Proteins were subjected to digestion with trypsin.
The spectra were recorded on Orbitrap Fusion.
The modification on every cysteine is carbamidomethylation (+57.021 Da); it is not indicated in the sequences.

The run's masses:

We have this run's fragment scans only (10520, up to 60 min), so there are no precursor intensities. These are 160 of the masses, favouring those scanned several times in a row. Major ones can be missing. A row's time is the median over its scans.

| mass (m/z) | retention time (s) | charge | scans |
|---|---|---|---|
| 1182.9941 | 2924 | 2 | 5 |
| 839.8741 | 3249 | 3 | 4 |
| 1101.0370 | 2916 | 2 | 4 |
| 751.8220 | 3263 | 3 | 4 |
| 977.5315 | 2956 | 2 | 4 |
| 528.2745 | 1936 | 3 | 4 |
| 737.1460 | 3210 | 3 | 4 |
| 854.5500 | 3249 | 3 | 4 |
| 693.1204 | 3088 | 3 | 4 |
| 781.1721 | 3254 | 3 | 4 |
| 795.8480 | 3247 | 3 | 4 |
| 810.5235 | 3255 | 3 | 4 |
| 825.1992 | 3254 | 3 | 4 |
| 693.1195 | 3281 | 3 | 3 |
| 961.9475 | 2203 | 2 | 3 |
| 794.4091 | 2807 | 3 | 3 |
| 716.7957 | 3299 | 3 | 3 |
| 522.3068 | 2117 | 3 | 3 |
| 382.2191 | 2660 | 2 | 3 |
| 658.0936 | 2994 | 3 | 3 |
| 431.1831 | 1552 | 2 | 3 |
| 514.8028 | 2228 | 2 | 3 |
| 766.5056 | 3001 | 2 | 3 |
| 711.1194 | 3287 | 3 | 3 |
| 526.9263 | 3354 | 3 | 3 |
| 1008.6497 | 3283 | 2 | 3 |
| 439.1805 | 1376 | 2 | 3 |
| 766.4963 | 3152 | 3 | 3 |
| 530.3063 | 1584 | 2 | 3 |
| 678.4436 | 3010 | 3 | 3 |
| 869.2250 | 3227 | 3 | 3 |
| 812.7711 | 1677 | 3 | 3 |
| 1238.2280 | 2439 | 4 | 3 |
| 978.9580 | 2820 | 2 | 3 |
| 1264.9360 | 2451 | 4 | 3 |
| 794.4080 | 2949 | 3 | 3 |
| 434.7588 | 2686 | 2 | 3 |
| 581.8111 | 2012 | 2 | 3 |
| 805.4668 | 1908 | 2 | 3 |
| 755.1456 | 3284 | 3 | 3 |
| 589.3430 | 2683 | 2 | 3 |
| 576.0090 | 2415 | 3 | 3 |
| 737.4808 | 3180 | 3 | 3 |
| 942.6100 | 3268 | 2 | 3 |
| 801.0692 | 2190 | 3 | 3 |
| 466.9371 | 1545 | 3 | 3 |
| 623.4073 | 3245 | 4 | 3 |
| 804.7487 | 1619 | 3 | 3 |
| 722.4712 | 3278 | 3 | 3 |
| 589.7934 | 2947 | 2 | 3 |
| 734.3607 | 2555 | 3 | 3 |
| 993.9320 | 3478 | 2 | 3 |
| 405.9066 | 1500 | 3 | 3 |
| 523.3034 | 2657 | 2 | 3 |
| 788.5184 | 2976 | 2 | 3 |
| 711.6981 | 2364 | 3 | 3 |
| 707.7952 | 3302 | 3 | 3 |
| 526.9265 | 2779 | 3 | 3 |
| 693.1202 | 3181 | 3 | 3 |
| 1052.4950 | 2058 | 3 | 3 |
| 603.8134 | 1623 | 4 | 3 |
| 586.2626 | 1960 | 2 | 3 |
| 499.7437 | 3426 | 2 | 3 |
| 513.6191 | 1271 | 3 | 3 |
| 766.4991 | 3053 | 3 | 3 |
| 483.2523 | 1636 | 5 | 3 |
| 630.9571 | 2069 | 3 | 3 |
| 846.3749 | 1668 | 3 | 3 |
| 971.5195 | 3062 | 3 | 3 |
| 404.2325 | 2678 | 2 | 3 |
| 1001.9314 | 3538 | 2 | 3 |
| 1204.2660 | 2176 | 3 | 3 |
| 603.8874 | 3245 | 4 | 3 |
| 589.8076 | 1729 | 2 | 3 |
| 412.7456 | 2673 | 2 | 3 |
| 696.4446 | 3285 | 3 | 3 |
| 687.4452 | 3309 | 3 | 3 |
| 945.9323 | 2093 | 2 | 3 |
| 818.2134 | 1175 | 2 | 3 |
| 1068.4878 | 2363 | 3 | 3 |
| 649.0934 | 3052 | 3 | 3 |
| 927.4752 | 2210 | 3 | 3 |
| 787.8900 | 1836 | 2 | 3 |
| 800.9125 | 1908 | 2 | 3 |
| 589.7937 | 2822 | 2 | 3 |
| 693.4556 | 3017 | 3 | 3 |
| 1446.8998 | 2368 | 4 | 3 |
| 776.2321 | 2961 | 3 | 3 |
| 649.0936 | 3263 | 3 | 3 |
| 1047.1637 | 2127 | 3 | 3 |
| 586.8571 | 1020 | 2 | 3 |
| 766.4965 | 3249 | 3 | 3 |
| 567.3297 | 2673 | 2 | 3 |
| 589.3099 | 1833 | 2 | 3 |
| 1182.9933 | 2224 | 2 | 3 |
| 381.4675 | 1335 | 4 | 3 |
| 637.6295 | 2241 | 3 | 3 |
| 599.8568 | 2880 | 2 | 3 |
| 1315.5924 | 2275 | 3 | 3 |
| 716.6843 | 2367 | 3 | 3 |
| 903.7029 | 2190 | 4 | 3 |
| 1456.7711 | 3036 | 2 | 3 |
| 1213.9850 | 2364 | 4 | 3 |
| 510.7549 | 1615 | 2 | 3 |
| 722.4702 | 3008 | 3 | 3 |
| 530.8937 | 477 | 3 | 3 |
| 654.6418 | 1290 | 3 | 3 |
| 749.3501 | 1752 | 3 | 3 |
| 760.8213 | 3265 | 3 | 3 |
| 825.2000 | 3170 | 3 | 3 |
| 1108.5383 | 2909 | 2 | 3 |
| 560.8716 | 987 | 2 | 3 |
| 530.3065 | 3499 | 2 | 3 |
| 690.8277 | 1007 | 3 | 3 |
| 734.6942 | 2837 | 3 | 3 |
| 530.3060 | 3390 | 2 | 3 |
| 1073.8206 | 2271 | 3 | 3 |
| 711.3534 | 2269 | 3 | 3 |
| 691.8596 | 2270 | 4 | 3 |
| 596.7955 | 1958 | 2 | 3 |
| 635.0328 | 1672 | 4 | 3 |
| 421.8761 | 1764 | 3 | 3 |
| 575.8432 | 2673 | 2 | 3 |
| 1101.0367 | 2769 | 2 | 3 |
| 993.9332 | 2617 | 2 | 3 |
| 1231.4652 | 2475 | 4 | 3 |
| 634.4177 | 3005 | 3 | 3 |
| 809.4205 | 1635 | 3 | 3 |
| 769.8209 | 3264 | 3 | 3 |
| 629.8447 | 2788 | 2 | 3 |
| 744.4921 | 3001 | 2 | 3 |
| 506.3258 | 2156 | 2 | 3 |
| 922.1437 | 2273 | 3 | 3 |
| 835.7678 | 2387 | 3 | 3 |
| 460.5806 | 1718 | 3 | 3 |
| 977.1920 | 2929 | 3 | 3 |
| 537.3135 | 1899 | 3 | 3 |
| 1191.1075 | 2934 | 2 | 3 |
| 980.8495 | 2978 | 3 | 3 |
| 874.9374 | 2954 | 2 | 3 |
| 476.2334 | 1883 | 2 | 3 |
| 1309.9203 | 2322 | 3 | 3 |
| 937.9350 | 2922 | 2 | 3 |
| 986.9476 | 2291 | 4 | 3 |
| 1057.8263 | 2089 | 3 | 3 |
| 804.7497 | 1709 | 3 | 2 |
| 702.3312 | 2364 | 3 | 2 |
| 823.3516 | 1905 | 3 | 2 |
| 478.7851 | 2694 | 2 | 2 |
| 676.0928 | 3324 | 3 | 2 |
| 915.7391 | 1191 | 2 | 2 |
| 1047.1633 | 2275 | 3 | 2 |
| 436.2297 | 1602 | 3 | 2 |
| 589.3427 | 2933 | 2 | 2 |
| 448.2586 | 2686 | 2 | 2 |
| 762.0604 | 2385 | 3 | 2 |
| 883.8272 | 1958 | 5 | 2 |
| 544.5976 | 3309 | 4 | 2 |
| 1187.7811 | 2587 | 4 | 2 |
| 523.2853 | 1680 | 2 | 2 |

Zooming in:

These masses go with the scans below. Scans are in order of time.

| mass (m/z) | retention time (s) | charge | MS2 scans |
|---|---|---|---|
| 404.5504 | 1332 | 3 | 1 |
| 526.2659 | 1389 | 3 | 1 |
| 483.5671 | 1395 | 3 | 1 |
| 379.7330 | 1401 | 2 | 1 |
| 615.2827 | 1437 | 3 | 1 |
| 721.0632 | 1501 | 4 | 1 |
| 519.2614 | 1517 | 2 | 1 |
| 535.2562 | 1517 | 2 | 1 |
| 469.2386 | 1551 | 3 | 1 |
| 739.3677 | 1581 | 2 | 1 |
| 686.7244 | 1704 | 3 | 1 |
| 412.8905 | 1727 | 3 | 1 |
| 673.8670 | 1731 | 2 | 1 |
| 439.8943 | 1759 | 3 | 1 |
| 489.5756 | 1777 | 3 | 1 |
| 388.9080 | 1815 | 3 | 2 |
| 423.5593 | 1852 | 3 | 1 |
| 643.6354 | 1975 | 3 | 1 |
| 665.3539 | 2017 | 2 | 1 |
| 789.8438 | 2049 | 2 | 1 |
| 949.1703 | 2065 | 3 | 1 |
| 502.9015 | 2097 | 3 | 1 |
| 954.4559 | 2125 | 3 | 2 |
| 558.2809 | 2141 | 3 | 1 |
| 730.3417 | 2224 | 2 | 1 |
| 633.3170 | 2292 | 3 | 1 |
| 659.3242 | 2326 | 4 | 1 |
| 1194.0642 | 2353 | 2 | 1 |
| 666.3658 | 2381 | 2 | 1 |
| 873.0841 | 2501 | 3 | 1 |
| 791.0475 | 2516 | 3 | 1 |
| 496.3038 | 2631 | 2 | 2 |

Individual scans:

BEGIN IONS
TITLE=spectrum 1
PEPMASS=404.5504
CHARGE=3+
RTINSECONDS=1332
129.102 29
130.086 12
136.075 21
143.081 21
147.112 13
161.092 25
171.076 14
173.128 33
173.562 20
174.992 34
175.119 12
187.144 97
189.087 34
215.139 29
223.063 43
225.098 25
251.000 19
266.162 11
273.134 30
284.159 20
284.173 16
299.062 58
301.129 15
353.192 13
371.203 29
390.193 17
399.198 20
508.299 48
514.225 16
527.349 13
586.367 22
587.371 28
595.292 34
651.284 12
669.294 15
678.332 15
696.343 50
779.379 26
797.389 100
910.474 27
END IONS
Marked peaks: 129.102 = y1-H2O | 130.086 = y1-NH3 | 147.112 = y1 | 173.128 = a2 | 266.162 = y2-H2O | 284.159 = b3-H2O | 284.173 = y2 | 353.192 = y3-H2O | 371.203 = y3 | 390.193 = y7-H2O^2 | 399.198 = y7^2 | 595.292 = y5 | 678.332 = y6-H2O | 696.343 = y6 | 779.379 = y7-H2O | 797.389 = y7 | 910.474 = y8
Peptide candidates:
1. ISTLTTSHSHK (0.99)

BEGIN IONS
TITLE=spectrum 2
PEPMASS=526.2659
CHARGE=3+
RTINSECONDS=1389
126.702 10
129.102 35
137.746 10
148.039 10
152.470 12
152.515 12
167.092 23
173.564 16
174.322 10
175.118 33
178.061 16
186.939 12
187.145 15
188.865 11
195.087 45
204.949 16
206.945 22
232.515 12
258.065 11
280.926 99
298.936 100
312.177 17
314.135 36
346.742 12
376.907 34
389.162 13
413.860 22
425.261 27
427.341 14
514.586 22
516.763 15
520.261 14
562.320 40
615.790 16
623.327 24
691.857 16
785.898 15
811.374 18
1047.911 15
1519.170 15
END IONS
Marked peaks: 167.092 = a2 | 175.118 = y1 | 195.087 = b2 | 312.177 = y2 | 314.135 = b3-H2O | 425.261 = y3 | 520.261 = parent-H2O^3 | 562.320 = y4 | 623.327 = y11^2 | 691.857 = y12^2
Peptide candidates:
1. GHHTLSASSHHLHR (0.90)

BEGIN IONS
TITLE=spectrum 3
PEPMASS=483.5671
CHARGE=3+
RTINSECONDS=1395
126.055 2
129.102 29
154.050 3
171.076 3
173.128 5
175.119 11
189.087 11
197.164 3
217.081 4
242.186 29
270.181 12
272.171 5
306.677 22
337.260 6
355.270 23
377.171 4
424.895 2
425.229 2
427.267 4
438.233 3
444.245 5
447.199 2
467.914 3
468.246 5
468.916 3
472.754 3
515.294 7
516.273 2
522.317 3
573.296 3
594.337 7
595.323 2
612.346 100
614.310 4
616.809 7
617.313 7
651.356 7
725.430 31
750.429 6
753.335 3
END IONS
Marked peaks: 175.119 = y1 | 189.087 = a2 | 217.081 = b2 | 272.171 = y2 | 444.245 = y7^2 | 472.754 = y8^2 | 516.273 = y9^2 | 522.317 = y4 | 573.296 = y10^2 | 616.809 = y11^2 | 617.313 = y11^2 13C | 651.356 = y5 | 750.429 = y6
Peptide candidates:
1. SESNSGHVELHPR (0.99)

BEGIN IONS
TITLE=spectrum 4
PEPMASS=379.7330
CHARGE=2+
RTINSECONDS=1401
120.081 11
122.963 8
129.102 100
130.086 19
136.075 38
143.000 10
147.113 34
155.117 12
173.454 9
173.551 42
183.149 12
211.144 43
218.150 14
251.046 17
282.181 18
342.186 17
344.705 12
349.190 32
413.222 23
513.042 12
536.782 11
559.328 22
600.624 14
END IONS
Marked peaks: 129.102 = y1-H2O | 130.086 = y1-NH3 | 147.113 = y1 | 218.150 = y2 | 282.181 = int APL | 342.186 = int PLM | 349.190 = y3 | 413.222 = int APLM | 559.328 = y5
Peptide candidates:
1. KAPLMAK (0.98)

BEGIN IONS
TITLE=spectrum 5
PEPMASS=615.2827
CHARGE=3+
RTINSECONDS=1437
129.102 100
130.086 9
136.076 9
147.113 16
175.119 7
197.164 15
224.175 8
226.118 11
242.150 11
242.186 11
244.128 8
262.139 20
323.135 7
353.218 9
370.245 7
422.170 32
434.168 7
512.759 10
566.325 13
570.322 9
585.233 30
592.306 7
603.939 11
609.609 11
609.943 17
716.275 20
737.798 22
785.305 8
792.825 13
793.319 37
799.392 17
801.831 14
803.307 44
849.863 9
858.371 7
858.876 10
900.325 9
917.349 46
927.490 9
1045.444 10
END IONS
Marked peaks: 129.102 = y1-H2O | 130.086 = y1-NH3 | 136.076 = Y immonium | 147.113 = y1 | 224.175 = b2-H2O | 242.150 = int LQ | 242.186 = b2 | 244.128 = y2-H2O | 262.139 = y2 | 353.218 = b3-NH3 | 370.245 = b3 | 422.170 = y3 | 512.759 = b9-NH3^2 | 570.322 = b5 | 585.233 = y4 | 609.609 = parent-NH3^3 | 609.943 = parent-NH3^3 13C | 716.275 = y5 | 737.798 = y12^2 | 792.825 = y13-H2O^2 | 793.319 = y13-NH3^2 | 799.392 = b7 | 801.831 = y13^2 | 803.307 = y6 | 849.863 = y14-NH3^2 | 858.371 = y14^2 | 858.876 = y14^2 13C | 900.325 = y7-NH3 | 917.349 = y7 | 927.490 = b8 | 1045.444 = y8
Peptide candidates:
1. KLQAENDKNSMYCDK (0.99)

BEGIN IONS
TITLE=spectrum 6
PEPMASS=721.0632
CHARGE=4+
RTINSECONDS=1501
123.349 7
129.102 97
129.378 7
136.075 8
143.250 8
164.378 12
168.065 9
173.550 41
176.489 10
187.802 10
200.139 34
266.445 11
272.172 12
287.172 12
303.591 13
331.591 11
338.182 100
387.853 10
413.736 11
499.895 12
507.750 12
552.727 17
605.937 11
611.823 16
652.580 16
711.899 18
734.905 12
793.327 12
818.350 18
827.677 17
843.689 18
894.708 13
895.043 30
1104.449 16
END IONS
Marked peaks: 136.075 = Y immonium | 200.139 = b2 | 287.172 = b3 | 338.182 = y2 | 552.727 = y9^2 | 818.350 = y6 | 827.677 = y22^3 | 894.708 = y24^3 | 895.043 = y24^3 13C | 1104.449 = y9
Peptide candidates:
1. AKSNSSYSNEHGSDVTLNGDHNNDYR (0.60)

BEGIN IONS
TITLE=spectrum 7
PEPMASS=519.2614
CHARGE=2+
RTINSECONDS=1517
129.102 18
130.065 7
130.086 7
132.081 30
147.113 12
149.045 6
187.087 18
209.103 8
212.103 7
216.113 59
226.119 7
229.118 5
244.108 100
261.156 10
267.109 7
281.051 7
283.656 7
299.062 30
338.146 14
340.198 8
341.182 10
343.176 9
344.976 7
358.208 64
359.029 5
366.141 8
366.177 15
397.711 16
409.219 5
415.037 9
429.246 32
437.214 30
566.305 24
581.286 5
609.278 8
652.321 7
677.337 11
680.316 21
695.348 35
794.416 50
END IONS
Marked peaks: 129.102 = y1-H2O | 130.086 = y1-NH3 | 147.113 = y1 | 209.103 = int HA | 212.103 = int PN | 216.113 = a2 | 229.118 = int VE | 244.108 = b2 | 261.156 = y2 | 267.109 = int EH | 283.656 = y5^2 | 338.146 = int EHA | 340.198 = y3-H2O | 341.182 = y3-NH3 | 343.176 = b3 | 358.208 = y3 | 366.177 = int VEH | 397.711 = y7^2 | 429.246 = y4 | 437.214 = int VEHA | 566.305 = y5 | 581.286 = a5 | 609.278 = b5 | 652.321 = a6 | 677.337 = y6-H2O | 680.316 = b6 | 695.348 = y6 | 794.416 = y7
Peptide candidates:
1. GWVEHAPNK (0.99)

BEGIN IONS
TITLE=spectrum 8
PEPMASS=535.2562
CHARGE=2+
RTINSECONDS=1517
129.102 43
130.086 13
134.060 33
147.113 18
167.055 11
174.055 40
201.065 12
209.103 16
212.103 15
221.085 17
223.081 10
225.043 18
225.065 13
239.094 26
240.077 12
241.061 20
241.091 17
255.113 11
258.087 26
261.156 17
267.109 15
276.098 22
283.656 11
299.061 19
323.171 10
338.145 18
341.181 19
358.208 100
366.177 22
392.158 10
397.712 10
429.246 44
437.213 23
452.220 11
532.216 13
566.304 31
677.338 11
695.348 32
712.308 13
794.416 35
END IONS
Relative to scan 7, this peptide measures about 31.99 Da heavier. Recurring here: that scan's y2, y3, y4, y5, y5^2, y6, y7 and y7^2. Shifted by that mass: that scan's b2 to 276.098, b6 to 712.308.
Marked peaks: 129.102 = y1-H2O | 130.086 = y1-NH3 | 147.113 = y1 | 209.103 = int HA | 212.103 = int PN | 258.087 = b2-H2O | 261.156 = y2 | 267.109 = int EH | 276.098 = b2 | 283.656 = y5^2 | 338.145 = int EHA | 341.181 = y3-NH3 | 358.208 = y3 | 366.177 = int VEH | 397.712 = y7^2 | 429.246 = y4 | 437.213 = int VEHA | 566.304 = y5 | 677.338 = y6-H2O | 695.348 = y6 | 712.308 = b6 | 794.416 = y7
Peptide candidates:
1. GW(+31.99)VEHAPNK (0.90)

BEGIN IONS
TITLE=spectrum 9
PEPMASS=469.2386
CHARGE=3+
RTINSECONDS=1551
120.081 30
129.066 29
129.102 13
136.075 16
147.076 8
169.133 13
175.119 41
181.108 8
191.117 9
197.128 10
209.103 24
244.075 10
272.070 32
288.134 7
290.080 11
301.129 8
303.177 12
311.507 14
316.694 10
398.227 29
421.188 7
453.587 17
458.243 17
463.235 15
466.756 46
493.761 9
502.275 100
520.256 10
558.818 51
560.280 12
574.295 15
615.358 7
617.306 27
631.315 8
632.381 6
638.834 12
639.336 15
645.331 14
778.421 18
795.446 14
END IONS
Marked peaks: 136.075 = Y immonium | 175.119 = y1 | 181.108 = int AH-CO | 209.103 = int AH | 272.070 = b2-H2O | 290.080 = b2 | 301.129 = int HY | 316.694 = y5^2 | 398.227 = y6^2 | 458.243 = y7-NH3^2 | 463.235 = parent-H2O^3 | 466.756 = y7^2 | 493.761 = y8-NH3^2 | 502.275 = y8^2 | 558.818 = y9^2 | 615.358 = y5-NH3 | 632.381 = y5 | 638.834 = y10^2 | 639.336 = y10^2 13C | 778.421 = y6-NH3 | 795.446 = y6
Peptide candidates:
1. ECIAHYSTLRR (0.99)

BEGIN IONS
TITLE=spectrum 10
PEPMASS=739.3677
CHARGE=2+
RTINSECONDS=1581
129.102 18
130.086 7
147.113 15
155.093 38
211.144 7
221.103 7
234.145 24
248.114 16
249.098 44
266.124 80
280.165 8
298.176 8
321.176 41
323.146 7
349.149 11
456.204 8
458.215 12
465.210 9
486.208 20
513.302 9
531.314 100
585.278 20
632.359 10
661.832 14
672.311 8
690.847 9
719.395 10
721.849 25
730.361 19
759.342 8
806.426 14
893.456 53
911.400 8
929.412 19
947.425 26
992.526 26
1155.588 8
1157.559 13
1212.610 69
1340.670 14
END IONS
Marked peaks: 129.102 = y1-H2O | 130.086 = y1-NH3 | 147.113 = y1 | 211.144 = int PI | 234.145 = y2 | 248.114 = b2-H2O | 249.098 = b2-NH3 | 266.124 = b2 | 280.165 = int PIS-H2O | 298.176 = int PIS | 321.176 = y3 | 323.146 = b3 | 349.149 = int QGY | 458.215 = a4 | 465.210 = b9-H2O^2 | 486.208 = b4 | 513.302 = y5-H2O | 531.314 = y5 | 585.278 = b5 | 632.359 = y6 | 661.832 = y13-H2O^2 | 672.311 = b6 | 719.395 = y7 | 730.361 = parent-H2O^2 | 759.342 = b7 | 806.426 = y8 | 893.456 = y9 | 929.412 = b9-H2O | 947.425 = b9 | 992.526 = y10 | 1155.588 = y11 | 1157.559 = b11 | 1212.610 = y12 | 1340.670 = y13
Peptide candidates:
1. HQGYVSSSTPISSK (0.99)

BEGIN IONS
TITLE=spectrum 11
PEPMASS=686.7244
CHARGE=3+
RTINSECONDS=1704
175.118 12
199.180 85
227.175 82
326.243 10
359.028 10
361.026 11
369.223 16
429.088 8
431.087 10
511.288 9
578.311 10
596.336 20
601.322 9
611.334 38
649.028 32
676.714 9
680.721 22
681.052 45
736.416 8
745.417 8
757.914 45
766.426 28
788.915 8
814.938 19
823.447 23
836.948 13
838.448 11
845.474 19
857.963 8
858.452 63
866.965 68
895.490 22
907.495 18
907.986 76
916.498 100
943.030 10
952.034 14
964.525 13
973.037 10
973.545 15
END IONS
Marked peaks: 175.118 = y1 | 199.180 = a2 | 227.175 = b2 | 326.243 = b3 | 369.223 = y3 | 578.311 = y17^3 | 596.336 = y12^2 | 611.334 = y18^3 | 649.028 = y19^3 | 680.721 = parent-H2O^3 | 681.052 = parent-NH3^3 | 736.416 = y7 | 757.914 = y15-NH3^2 | 766.426 = y15^2 | 814.938 = y16-NH3^2 | 823.447 = y16^2 | 845.474 = b17^2 | 857.963 = y17-H2O^2 | 858.452 = y17-NH3^2 | 866.965 = y17^2 | 907.495 = y18-H2O^2 | 907.986 = y18-NH3^2 | 916.498 = y18^2 | 964.525 = y19-NH3^2 | 973.037 = y19^2 | 973.545 = y19^2 13C
Peptide candidates:
1. IIVSNPSRPLSSAGPGRPPR (0.90)

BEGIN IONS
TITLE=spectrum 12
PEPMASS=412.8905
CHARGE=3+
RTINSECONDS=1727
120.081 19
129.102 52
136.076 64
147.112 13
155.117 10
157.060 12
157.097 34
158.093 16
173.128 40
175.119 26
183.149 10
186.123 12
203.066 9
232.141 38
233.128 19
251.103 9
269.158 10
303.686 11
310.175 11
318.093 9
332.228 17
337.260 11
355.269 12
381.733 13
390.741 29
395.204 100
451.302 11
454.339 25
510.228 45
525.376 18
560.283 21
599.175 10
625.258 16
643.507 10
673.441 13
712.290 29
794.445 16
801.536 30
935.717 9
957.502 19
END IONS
Marked peaks: 136.076 = Y immonium | 158.093 = y1-NH3 | 175.119 = y1 | 203.066 = int SD | 232.141 = y2 | 318.093 = int SDD | 337.260 = b3-H2O | 355.269 = b3 | 395.204 = y3 | 454.339 = b4 | 510.228 = y4 | 525.376 = b5 | 625.258 = y5 | 712.290 = y6
Peptide candidates:
1. KLLVASDDYGR (0.99)

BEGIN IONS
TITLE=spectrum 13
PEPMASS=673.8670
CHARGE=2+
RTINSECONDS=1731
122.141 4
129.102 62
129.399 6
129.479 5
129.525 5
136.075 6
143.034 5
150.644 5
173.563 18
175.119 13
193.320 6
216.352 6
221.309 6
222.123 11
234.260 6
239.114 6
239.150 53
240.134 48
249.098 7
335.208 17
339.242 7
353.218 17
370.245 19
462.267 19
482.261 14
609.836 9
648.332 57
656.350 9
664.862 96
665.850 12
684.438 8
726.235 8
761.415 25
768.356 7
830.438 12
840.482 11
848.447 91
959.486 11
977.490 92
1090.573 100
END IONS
Marked peaks: 175.119 = y1 | 239.150 = b2-H2O | 240.134 = b2-NH3 | 353.218 = b3-NH3 | 370.245 = b3 | 462.267 = y4 | 482.261 = b4-NH3 | 609.836 = y11^2 | 648.332 = y6 | 664.862 = parent-H2O^2 | 761.415 = y7 | 830.438 = y8-H2O | 848.447 = y8 | 959.486 = y9-H2O | 977.490 = y9 | 1090.573 = y10
Peptide candidates:
1. QKLESLGESSLR (0.99)

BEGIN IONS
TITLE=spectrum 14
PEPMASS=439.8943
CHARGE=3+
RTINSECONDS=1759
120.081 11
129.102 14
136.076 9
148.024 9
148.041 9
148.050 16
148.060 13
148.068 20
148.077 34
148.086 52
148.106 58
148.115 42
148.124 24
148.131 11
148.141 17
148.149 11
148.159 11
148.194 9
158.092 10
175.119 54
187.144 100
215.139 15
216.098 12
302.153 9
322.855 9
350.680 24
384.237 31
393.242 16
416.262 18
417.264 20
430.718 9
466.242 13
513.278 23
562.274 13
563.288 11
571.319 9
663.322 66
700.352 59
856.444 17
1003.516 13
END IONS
Marked peaks: 120.081 = F immonium | 136.076 = Y immonium | 158.092 = y1-NH3 | 175.119 = y1 | 302.153 = y4^2 | 350.680 = y5^2 | 466.242 = y3 | 700.352 = y5 | 856.444 = y7 | 1003.516 = y8
Peptide candidates:
1. VSQFGVPHYQR (0.99)

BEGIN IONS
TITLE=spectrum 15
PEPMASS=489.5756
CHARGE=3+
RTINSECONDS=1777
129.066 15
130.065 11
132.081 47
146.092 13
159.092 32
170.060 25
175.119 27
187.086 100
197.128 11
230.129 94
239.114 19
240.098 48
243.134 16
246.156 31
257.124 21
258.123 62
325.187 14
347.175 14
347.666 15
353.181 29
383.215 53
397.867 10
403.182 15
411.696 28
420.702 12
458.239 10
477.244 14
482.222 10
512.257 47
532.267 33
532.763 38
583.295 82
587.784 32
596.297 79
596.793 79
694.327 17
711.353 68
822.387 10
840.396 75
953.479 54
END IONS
Marked peaks: 159.092 = W immonium | 175.119 = y1 | 230.129 = a2 | 243.134 = int LE | 246.156 = y2 | 257.124 = int QQ | 258.123 = b2 | 347.175 = y6-H2O^2 | 347.666 = y6-NH3^2 | 383.215 = y3 | 411.696 = y7-H2O^2 | 420.702 = y7^2 | 477.244 = y8^2 | 512.257 = y4 | 532.267 = y9-H2O^2 | 532.763 = y9-NH3^2 | 583.295 = y5 | 596.297 = y10-H2O^2 | 596.793 = y10-NH3^2 | 694.327 = y6-NH3 | 711.353 = y6 | 822.387 = y7-H2O | 840.396 = y7 | 953.479 = y8
Peptide candidates:
1. AWQQLEQAEHAR (0.99)

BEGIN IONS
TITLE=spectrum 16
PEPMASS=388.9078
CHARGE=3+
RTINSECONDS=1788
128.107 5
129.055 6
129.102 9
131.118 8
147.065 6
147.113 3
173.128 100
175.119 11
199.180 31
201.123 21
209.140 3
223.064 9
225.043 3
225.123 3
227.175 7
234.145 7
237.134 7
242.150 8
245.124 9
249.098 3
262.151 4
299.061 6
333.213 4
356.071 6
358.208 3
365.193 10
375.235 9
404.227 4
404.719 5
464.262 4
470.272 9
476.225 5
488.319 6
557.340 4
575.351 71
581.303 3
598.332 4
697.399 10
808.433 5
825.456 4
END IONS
Marked peaks: 129.102 = y1-H2O | 147.113 = y1 | 199.180 = a2 | 227.175 = b2 | 234.145 = y2 | 333.213 = y3 | 365.193 = int VQH | 404.227 = y7-H2O^2 | 404.719 = y7-NH3^2 | 464.262 = int VQHV | 470.272 = y4 | 581.303 = y5-NH3 | 598.332 = y5 | 697.399 = y6 | 808.433 = y7-NH3 | 825.456 = y7
Peptide candidates:
1. LILQVQHVSK (0.50)
2. LLLQVQHVSK (0.50)

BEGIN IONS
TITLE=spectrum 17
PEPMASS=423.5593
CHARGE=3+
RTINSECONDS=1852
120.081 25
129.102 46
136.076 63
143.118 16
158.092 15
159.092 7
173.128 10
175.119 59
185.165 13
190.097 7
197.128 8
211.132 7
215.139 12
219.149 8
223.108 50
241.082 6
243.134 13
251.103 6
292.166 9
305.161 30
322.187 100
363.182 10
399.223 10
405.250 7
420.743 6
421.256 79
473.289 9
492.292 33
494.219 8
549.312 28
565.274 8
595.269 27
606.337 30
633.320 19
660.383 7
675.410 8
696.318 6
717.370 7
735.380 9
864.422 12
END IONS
Marked peaks: 120.081 = F immonium | 136.076 = Y immonium | 158.092 = y1-NH3 | 175.119 = y1 | 211.132 = y3^2 | 215.139 = int LE-CO | 243.134 = int LE | 292.166 = b2 | 305.161 = y2-NH3 | 322.187 = y2 | 405.250 = b3 | 421.256 = y3 | 492.292 = y4 | 549.312 = y5 | 606.337 = y6 | 717.370 = y7-H2O | 735.380 = y7 | 864.422 = y8
Peptide candidates:
1. YKLEEGGAVFR (0.98)

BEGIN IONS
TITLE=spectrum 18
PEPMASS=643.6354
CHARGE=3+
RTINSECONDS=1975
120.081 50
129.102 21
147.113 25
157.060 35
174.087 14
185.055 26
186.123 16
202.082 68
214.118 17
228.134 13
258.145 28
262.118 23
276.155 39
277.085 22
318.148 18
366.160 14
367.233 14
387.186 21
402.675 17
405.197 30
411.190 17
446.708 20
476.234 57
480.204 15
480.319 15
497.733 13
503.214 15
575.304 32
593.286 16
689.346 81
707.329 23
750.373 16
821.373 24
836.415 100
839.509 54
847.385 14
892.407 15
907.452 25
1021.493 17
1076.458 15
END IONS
Marked peaks: 120.081 = F immonium | 129.102 = y1-H2O | 147.113 = y1 | 174.087 = a2 | 185.055 = b2-NH3 | 186.123 = int NV-CO | 202.082 = b2 | 214.118 = int NV | 228.134 = int NL | 258.145 = y2-H2O | 262.118 = int FN | 276.155 = y2 | 366.160 = int PMH | 387.186 = y3-H2O | 405.197 = y3 | 476.234 = y4 | 480.204 = int NPMH | 503.214 = b9-NH3^2 | 575.304 = y5 | 593.286 = int PMHNL | 689.346 = y6 | 707.329 = int PMHNLN | 836.415 = y7 | 907.452 = y8 | 1021.493 = y9 | 1076.458 = b10-NH3
Peptide candidates:
1. SNPMHNLNNAFNVAEEK (0.99)

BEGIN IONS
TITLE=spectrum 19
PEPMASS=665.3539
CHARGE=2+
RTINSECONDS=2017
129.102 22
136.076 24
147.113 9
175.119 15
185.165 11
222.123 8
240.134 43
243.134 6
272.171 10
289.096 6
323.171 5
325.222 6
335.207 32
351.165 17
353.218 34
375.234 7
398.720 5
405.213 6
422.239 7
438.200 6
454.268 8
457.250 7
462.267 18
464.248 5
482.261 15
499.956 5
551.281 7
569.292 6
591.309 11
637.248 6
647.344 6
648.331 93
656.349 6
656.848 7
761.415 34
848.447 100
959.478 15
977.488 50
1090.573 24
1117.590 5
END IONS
Against scan 13, the neutral mass is about 17.03 Da lighter. The peaks in common include scan 13's y1, y4, y6, y7, y8, y9 and y10. Moved by the same mass: that scan's b3 to 353.218.
Marked peaks: 175.119 = y1 | 222.123 = b2-H2O | 240.134 = b2 | 243.134 = int LE | 325.222 = a3 | 335.207 = b3-H2O | 353.218 = b3 | 375.234 = y3 | 454.268 = a4 | 462.267 = y4 | 464.248 = b4-H2O | 482.261 = b4 | 551.281 = b5-H2O | 569.292 = b5 | 591.309 = y5 | 648.331 = y6 | 656.349 = parent-H2O^2 | 656.848 = parent-H2O^2 13C | 761.415 = y7 | 848.447 = y8 | 959.478 = y9-H2O | 977.488 = y9 | 1090.573 = y10
Peptide candidates:
1. (-17.03)-QKLESLGESSLR (0.99)

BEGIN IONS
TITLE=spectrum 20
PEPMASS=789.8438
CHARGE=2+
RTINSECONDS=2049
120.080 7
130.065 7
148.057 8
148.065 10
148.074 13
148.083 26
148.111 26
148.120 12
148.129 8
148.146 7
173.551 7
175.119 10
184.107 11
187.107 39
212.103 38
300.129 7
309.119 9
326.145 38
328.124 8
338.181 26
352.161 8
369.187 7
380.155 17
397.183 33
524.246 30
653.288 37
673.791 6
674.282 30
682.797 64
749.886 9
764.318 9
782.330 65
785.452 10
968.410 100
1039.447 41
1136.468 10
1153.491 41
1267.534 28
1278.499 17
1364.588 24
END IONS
Marked peaks: 175.119 = y1 | 184.107 = int PN-CO | 187.107 = a2 | 212.103 = int PN | 300.129 = int NNA | 326.145 = int PNN | 338.181 = y2 | 397.183 = int PNNA | 524.246 = y4 | 653.288 = y5 | 673.791 = y11-H2O^2 | 674.282 = y11-NH3^2 | 682.797 = y11^2 | 764.318 = y6-H2O | 782.330 = y6 | 968.410 = y7 | 1039.447 = y8 | 1136.468 = y9-NH3 | 1153.491 = y9 | 1267.534 = y10 | 1364.588 = y11
Peptide candidates:
1. DVPNNAWEEGEYR (0.99)

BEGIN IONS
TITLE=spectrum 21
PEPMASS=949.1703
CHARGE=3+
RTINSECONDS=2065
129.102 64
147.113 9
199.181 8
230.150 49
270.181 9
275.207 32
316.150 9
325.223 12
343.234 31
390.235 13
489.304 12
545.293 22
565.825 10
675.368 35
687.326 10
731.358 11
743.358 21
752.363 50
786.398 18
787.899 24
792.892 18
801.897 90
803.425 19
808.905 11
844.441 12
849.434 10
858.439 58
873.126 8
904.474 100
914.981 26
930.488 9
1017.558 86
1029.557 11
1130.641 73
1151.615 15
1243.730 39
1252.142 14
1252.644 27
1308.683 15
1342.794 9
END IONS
Marked peaks: 129.102 = y1-H2O | 147.113 = y1 | 325.223 = y3-H2O | 343.234 = y3 | 565.825 = y10^2 | 786.398 = y7-NH3 | 803.425 = y7 | 849.434 = b15-H2O^2 | 858.439 = b15^2 | 930.488 = y16^2 | 1130.641 = y10 | 1252.142 = b22^2 | 1252.644 = b22^2 13C | 1308.683 = y23-NH3^2
Peptide candidates:
1. VLQCTTVIANVRECATLIESIMVPK (0.55)

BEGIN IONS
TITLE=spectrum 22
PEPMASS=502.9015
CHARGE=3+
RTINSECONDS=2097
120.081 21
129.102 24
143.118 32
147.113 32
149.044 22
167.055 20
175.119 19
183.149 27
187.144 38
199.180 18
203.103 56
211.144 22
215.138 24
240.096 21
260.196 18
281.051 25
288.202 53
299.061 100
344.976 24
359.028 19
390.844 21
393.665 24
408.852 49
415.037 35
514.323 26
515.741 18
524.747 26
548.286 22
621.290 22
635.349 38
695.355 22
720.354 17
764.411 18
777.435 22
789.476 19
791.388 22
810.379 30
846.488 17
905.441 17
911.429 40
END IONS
Marked peaks: 120.081 = F immonium | 175.119 = y1 | 203.103 = a2 | 288.202 = y2 | 515.741 = y8-H2O^2 | 524.747 = y8^2 | 548.286 = y4 | 695.355 = y5 | 810.379 = y6 | 911.429 = y7
Peptide candidates:
1. TELDHTDFMEIR (0.98)

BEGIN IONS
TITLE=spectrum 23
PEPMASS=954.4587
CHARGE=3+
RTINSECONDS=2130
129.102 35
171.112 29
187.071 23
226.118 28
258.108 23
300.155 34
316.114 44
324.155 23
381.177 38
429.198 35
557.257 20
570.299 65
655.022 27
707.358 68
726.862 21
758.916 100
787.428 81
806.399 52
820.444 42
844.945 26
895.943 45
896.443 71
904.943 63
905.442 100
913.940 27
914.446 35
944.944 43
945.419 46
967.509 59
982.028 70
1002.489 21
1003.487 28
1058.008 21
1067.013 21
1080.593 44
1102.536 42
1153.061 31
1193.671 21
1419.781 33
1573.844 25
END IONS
Marked peaks: 129.102 = y1-H2O | 171.112 = b2 | 187.071 = int GE | 258.108 = int EQ | 300.155 = b3 | 316.114 = int GEE | 324.155 = int PPE | 381.177 = int GPPE | 429.198 = b4 | 557.257 = b5 | 570.299 = y6 | 707.358 = y7 | 758.916 = y14^2 | 787.428 = y15^2 | 820.444 = y8 | 844.945 = y16^2 | 967.509 = y9 | 1002.489 = y19^2 | 1058.008 = y20-H2O^2 | 1067.013 = y20^2 | 1080.593 = y10 | 1102.536 = y21^2 | 1153.061 = y22^2 | 1193.671 = y11 | 1419.781 = y13 | 1573.844 = y15
Peptide candidates:
1. IGEEQTAEDAEDGPPELLFIHGGHTAK (0.99)

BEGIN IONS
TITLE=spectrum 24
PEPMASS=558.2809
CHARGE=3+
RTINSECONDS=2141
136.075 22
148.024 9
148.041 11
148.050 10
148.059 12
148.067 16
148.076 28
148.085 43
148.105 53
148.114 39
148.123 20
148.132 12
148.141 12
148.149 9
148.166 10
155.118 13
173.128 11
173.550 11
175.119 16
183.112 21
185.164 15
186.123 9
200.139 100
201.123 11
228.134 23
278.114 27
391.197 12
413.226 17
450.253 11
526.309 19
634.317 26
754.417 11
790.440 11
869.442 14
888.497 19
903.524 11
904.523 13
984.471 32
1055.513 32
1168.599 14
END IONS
Marked peaks: 136.075 = Y immonium | 175.119 = y1 | 200.139 = a2 | 228.134 = b2 | 391.197 = b3 | 413.226 = y3 | 526.309 = y4 | 754.417 = y6 | 869.442 = y7 | 984.471 = y8 | 1055.513 = y9 | 1168.599 = y10
Peptide candidates:
1. NIYNLADDEVLTHR (0.99)

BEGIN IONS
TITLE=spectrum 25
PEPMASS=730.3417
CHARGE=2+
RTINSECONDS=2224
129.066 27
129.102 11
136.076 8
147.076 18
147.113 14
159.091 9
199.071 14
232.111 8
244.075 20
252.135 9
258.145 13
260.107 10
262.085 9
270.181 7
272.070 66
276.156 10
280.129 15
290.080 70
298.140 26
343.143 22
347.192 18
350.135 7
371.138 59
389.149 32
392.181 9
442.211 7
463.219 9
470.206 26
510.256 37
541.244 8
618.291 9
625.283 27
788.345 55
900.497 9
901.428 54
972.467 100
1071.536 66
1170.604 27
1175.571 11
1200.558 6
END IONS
Marked peaks: 129.102 = y1-H2O | 136.076 = Y immonium | 147.113 = y1 | 232.111 = int CV-CO | 258.145 = y2-H2O | 260.107 = int CV | 262.085 = a2 | 270.181 = int VVA | 272.070 = b2-H2O | 276.156 = y2 | 290.080 = b2 | 347.192 = y3 | 350.135 = int DYA | 371.138 = b3-H2O | 389.149 = b3 | 392.181 = int LYD | 442.211 = y7-H2O^2 | 463.219 = int ALYD | 470.206 = b4-H2O | 510.256 = y4 | 541.244 = b5-H2O | 625.283 = y5 | 788.345 = y6 | 901.428 = y7 | 972.467 = y8 | 1071.536 = y9 | 1170.604 = y10
Peptide candidates:
1. ECVVALYDYAEK (0.99)

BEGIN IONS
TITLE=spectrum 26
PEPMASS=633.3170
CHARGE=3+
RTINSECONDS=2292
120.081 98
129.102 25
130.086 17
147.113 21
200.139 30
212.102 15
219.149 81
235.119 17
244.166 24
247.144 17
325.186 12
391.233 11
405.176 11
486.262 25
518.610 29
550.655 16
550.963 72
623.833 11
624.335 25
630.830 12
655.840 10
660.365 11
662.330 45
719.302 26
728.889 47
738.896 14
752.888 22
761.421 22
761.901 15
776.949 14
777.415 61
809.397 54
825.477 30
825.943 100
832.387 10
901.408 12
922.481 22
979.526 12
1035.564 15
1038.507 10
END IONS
Marked peaks: 120.081 = F immonium | 129.102 = y1-H2O | 130.086 = y1-NH3 | 147.113 = y1 | 244.166 = y2 | 405.176 = int FEQ | 719.302 = b6 | 761.421 = y6 | 832.387 = b7 | 901.408 = b8-H2O | 979.526 = y8
Peptide candidates:
1. KMSDEQLSFAFEQIPK (0.90)

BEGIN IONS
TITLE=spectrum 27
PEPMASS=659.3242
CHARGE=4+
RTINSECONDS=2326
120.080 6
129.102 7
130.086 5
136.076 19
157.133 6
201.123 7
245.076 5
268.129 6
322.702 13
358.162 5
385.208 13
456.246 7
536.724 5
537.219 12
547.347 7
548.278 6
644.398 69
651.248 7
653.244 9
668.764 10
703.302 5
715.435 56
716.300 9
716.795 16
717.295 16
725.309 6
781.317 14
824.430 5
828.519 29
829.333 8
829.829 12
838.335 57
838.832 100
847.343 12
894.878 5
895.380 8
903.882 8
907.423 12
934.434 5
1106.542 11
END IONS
Marked peaks: 129.102 = y1-H2O | 130.086 = y1-NH3 | 201.123 = int TV | 245.076 = int ED | 322.702 = y6^2 | 358.162 = int DLE | 385.208 = int PSTV | 536.724 = b10-H2O^2 | 537.219 = b10-NH3^2 | 547.347 = y5 | 644.398 = y6 | 668.764 = b12^2 | 715.435 = y7 | 716.300 = b13-H2O^2 | 716.795 = b13-NH3^2 | 717.295 = b13-NH3^2 13C | 725.309 = b13^2 | 781.317 = b14-NH3^2 | 828.519 = y8 | 838.335 = b15-H2O^2 | 838.832 = b15-NH3^2 | 847.343 = b15^2 | 894.878 = b16-H2O^2 | 895.380 = b16-H2O^2 13C | 903.882 = b16^2
Peptide candidates:
1. QPDHSTHTGEMDLEDLIAPSTVIK (0.90)

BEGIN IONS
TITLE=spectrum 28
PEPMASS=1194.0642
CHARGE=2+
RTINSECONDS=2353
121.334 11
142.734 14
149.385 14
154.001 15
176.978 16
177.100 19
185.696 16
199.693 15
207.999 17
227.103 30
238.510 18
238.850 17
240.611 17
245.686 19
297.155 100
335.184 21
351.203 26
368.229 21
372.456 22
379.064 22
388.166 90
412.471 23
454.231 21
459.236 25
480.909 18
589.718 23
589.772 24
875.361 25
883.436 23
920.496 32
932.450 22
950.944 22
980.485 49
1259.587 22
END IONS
Marked peaks: 388.166 = b3 | 875.361 = y7 | 950.944 = y17^2 | 1259.587 = y11
Peptide candidates:
1. LNCVPELNSTGTLLSEM(+15.99)SYSR (0.60)

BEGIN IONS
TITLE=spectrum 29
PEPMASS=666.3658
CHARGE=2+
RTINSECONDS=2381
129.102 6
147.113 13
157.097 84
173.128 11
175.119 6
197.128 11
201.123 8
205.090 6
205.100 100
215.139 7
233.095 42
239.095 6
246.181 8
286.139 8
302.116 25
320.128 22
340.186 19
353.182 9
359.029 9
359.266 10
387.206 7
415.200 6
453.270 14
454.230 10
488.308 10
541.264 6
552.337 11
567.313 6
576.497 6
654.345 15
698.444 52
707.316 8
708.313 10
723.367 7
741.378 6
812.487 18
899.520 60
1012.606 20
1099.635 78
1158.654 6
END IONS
Marked peaks: 129.102 = y1-H2O | 147.113 = y1 | 173.128 = int SL-CO | 201.123 = int SL | 205.100 = a2 | 233.095 = b2 | 246.181 = y2 | 302.116 = b3-H2O | 320.128 = b3 | 340.186 = int PIE | 359.266 = y3 | 415.200 = b4-H2O | 453.270 = int PIEI | 454.230 = int NPIE | 488.308 = y4 | 552.337 = int PIEIV | 698.444 = y6 | 812.487 = y7 | 899.520 = y8 | 1012.606 = y9 | 1099.635 = y10
Peptide candidates:
1. TMSLSNPIEIVK (0.75)
2. TMSLSNPLEIVK (0.25)

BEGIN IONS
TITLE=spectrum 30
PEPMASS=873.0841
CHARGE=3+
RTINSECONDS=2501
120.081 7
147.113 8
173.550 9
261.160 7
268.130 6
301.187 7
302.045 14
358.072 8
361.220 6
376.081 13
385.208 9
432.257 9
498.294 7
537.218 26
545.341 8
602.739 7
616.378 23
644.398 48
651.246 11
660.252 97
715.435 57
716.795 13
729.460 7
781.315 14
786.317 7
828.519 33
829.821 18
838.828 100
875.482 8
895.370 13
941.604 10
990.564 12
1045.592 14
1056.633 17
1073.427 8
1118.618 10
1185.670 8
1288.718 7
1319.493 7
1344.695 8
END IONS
Compared with scan 27, the neutral mass is about 17.04 Da lighter. Recurring here: scan 27's y6, y7 and y8. Shifted by that mass, divided by the ion's charge: that scan's b12^2 to 660.252, b13^2 to 716.795, b15^2 to 838.828, b16^2 to 895.370.
Marked peaks: 147.113 = y1 | 385.208 = int PSTV | 498.294 = int PSTVI | 537.218 = b10^2 | 602.739 = b11^2 | 644.398 = y6 | 651.246 = b12-H2O^2 | 660.252 = b12^2 | 715.435 = y7 | 716.795 = b13^2 | 781.315 = b14^2 | 786.317 = b7 | 828.519 = y8 | 829.821 = b15-H2O^2 | 838.828 = b15^2 | 895.370 = b16^2 | 941.604 = y9 | 1056.633 = y10 | 1073.427 = b10 | 1185.670 = y11 | 1319.493 = b12
Peptide candidates:
1. (-17.03)-QPDHSTHTGEMDLEDLIAPSTVIK (0.90)

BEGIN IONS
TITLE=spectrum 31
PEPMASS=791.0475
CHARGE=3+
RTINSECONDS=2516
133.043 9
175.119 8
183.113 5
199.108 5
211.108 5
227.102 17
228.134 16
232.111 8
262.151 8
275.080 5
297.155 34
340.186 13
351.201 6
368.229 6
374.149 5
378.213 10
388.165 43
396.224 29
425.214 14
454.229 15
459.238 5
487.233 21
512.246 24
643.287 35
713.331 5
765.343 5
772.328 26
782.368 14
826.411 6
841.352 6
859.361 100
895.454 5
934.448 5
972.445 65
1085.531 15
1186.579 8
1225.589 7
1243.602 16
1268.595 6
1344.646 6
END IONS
Marked peaks: 133.043 = C(cam) immonium | 175.119 = y1 | 199.108 = int PE-CO | 211.108 = b2-NH3 | 227.102 = int PE | 228.134 = b2 | 262.151 = y2 | 275.080 = int NC | 340.186 = int PEL | 374.149 = int NCV | 388.165 = b3 | 425.214 = y3 | 454.229 = int PELN | 459.238 = a4 | 487.233 = b4 | 512.246 = y4 | 643.287 = y5 | 713.331 = b6 | 772.328 = y6 | 826.411 = b7 | 841.352 = y7-H2O | 859.361 = y7 | 934.448 = y17-NH3^2 | 972.445 = y8 | 1085.531 = y9 | 1186.579 = y10 | 1225.589 = y11-H2O | 1243.602 = y11 | 1268.595 = b12-H2O | 1344.646 = y12
Peptide candidates:
1. LNCVPELNSTGTLLSEMSYSR (0.99)

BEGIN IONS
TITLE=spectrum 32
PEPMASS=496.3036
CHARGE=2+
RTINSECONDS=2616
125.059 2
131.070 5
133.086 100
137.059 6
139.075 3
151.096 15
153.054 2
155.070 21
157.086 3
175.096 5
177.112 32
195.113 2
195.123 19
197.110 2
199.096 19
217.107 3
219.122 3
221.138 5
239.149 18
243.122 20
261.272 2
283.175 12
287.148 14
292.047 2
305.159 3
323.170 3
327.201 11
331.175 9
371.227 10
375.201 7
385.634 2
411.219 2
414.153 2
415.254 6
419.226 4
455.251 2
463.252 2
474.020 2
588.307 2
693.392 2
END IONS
Marked peaks: none made
Peptide candidates: unknown

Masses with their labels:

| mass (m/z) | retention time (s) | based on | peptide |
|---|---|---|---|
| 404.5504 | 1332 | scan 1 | ISTLTTSHSHK |
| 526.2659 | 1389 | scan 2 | GHHTLSASSHHLHR |
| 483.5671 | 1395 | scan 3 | SESNSGHVELHPR |
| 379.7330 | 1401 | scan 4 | KAPLMAK |
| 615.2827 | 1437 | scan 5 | KLQAENDKNSMYCDK |
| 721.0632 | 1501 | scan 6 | AKSNSSYSNEHGSDVTLNGDHNNDYR (uncertain) |
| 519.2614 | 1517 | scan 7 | GWVEHAPNK |
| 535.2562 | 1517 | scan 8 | GW(+31.99)VEHAPNK |
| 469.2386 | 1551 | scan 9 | ECIAHYSTLRR |
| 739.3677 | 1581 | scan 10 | HQGYVSSSTPISSK |
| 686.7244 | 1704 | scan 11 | IIVSNPSRPLSSAGPGRPPR |
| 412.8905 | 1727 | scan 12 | KLLVASDDYGR |
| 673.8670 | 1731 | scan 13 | QKLESLGESSLR |
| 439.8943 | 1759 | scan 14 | VSQFGVPHYQR |
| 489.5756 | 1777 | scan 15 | AWQQLEQAEHAR |
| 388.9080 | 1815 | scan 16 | LILQVQHVSK (I or L uncertain) |
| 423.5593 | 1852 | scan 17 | YKLEEGGAVFR |
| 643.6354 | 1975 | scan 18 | SNPMHNLNNAFNVAEEK |
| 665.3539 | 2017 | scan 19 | (-17.03)-QKLESLGESSLR |
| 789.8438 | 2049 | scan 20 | DVPNNAWEEGEYR |
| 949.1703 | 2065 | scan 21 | VLQCTTVIANVRECATLIESIMVPK (uncertain) |
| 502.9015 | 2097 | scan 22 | TELDHTDFMEIR |
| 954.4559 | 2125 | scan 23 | IGEEQTAEDAEDGPPELLFIHGGHTAK |
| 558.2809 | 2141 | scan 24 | NIYNLADDEVLTHR |
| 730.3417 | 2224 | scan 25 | ECVVALYDYAEK |
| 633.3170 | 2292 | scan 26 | KMSDEQLSFAFEQIPK |
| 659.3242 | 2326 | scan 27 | QPDHSTHTGEMDLEDLIAPSTVIK |
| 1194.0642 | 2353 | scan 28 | LNCVPELNSTGTLLSEM(+15.99)SYSR (uncertain) |
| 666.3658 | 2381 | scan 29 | TMSLSNPIEIVK (I or L uncertain) |
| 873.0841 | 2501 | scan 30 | (-17.03)-QPDHSTHTGEMDLEDLIAPSTVIK |
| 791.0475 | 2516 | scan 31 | LNCVPELNSTGTLLSEMSYSR |
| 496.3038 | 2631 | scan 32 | no label |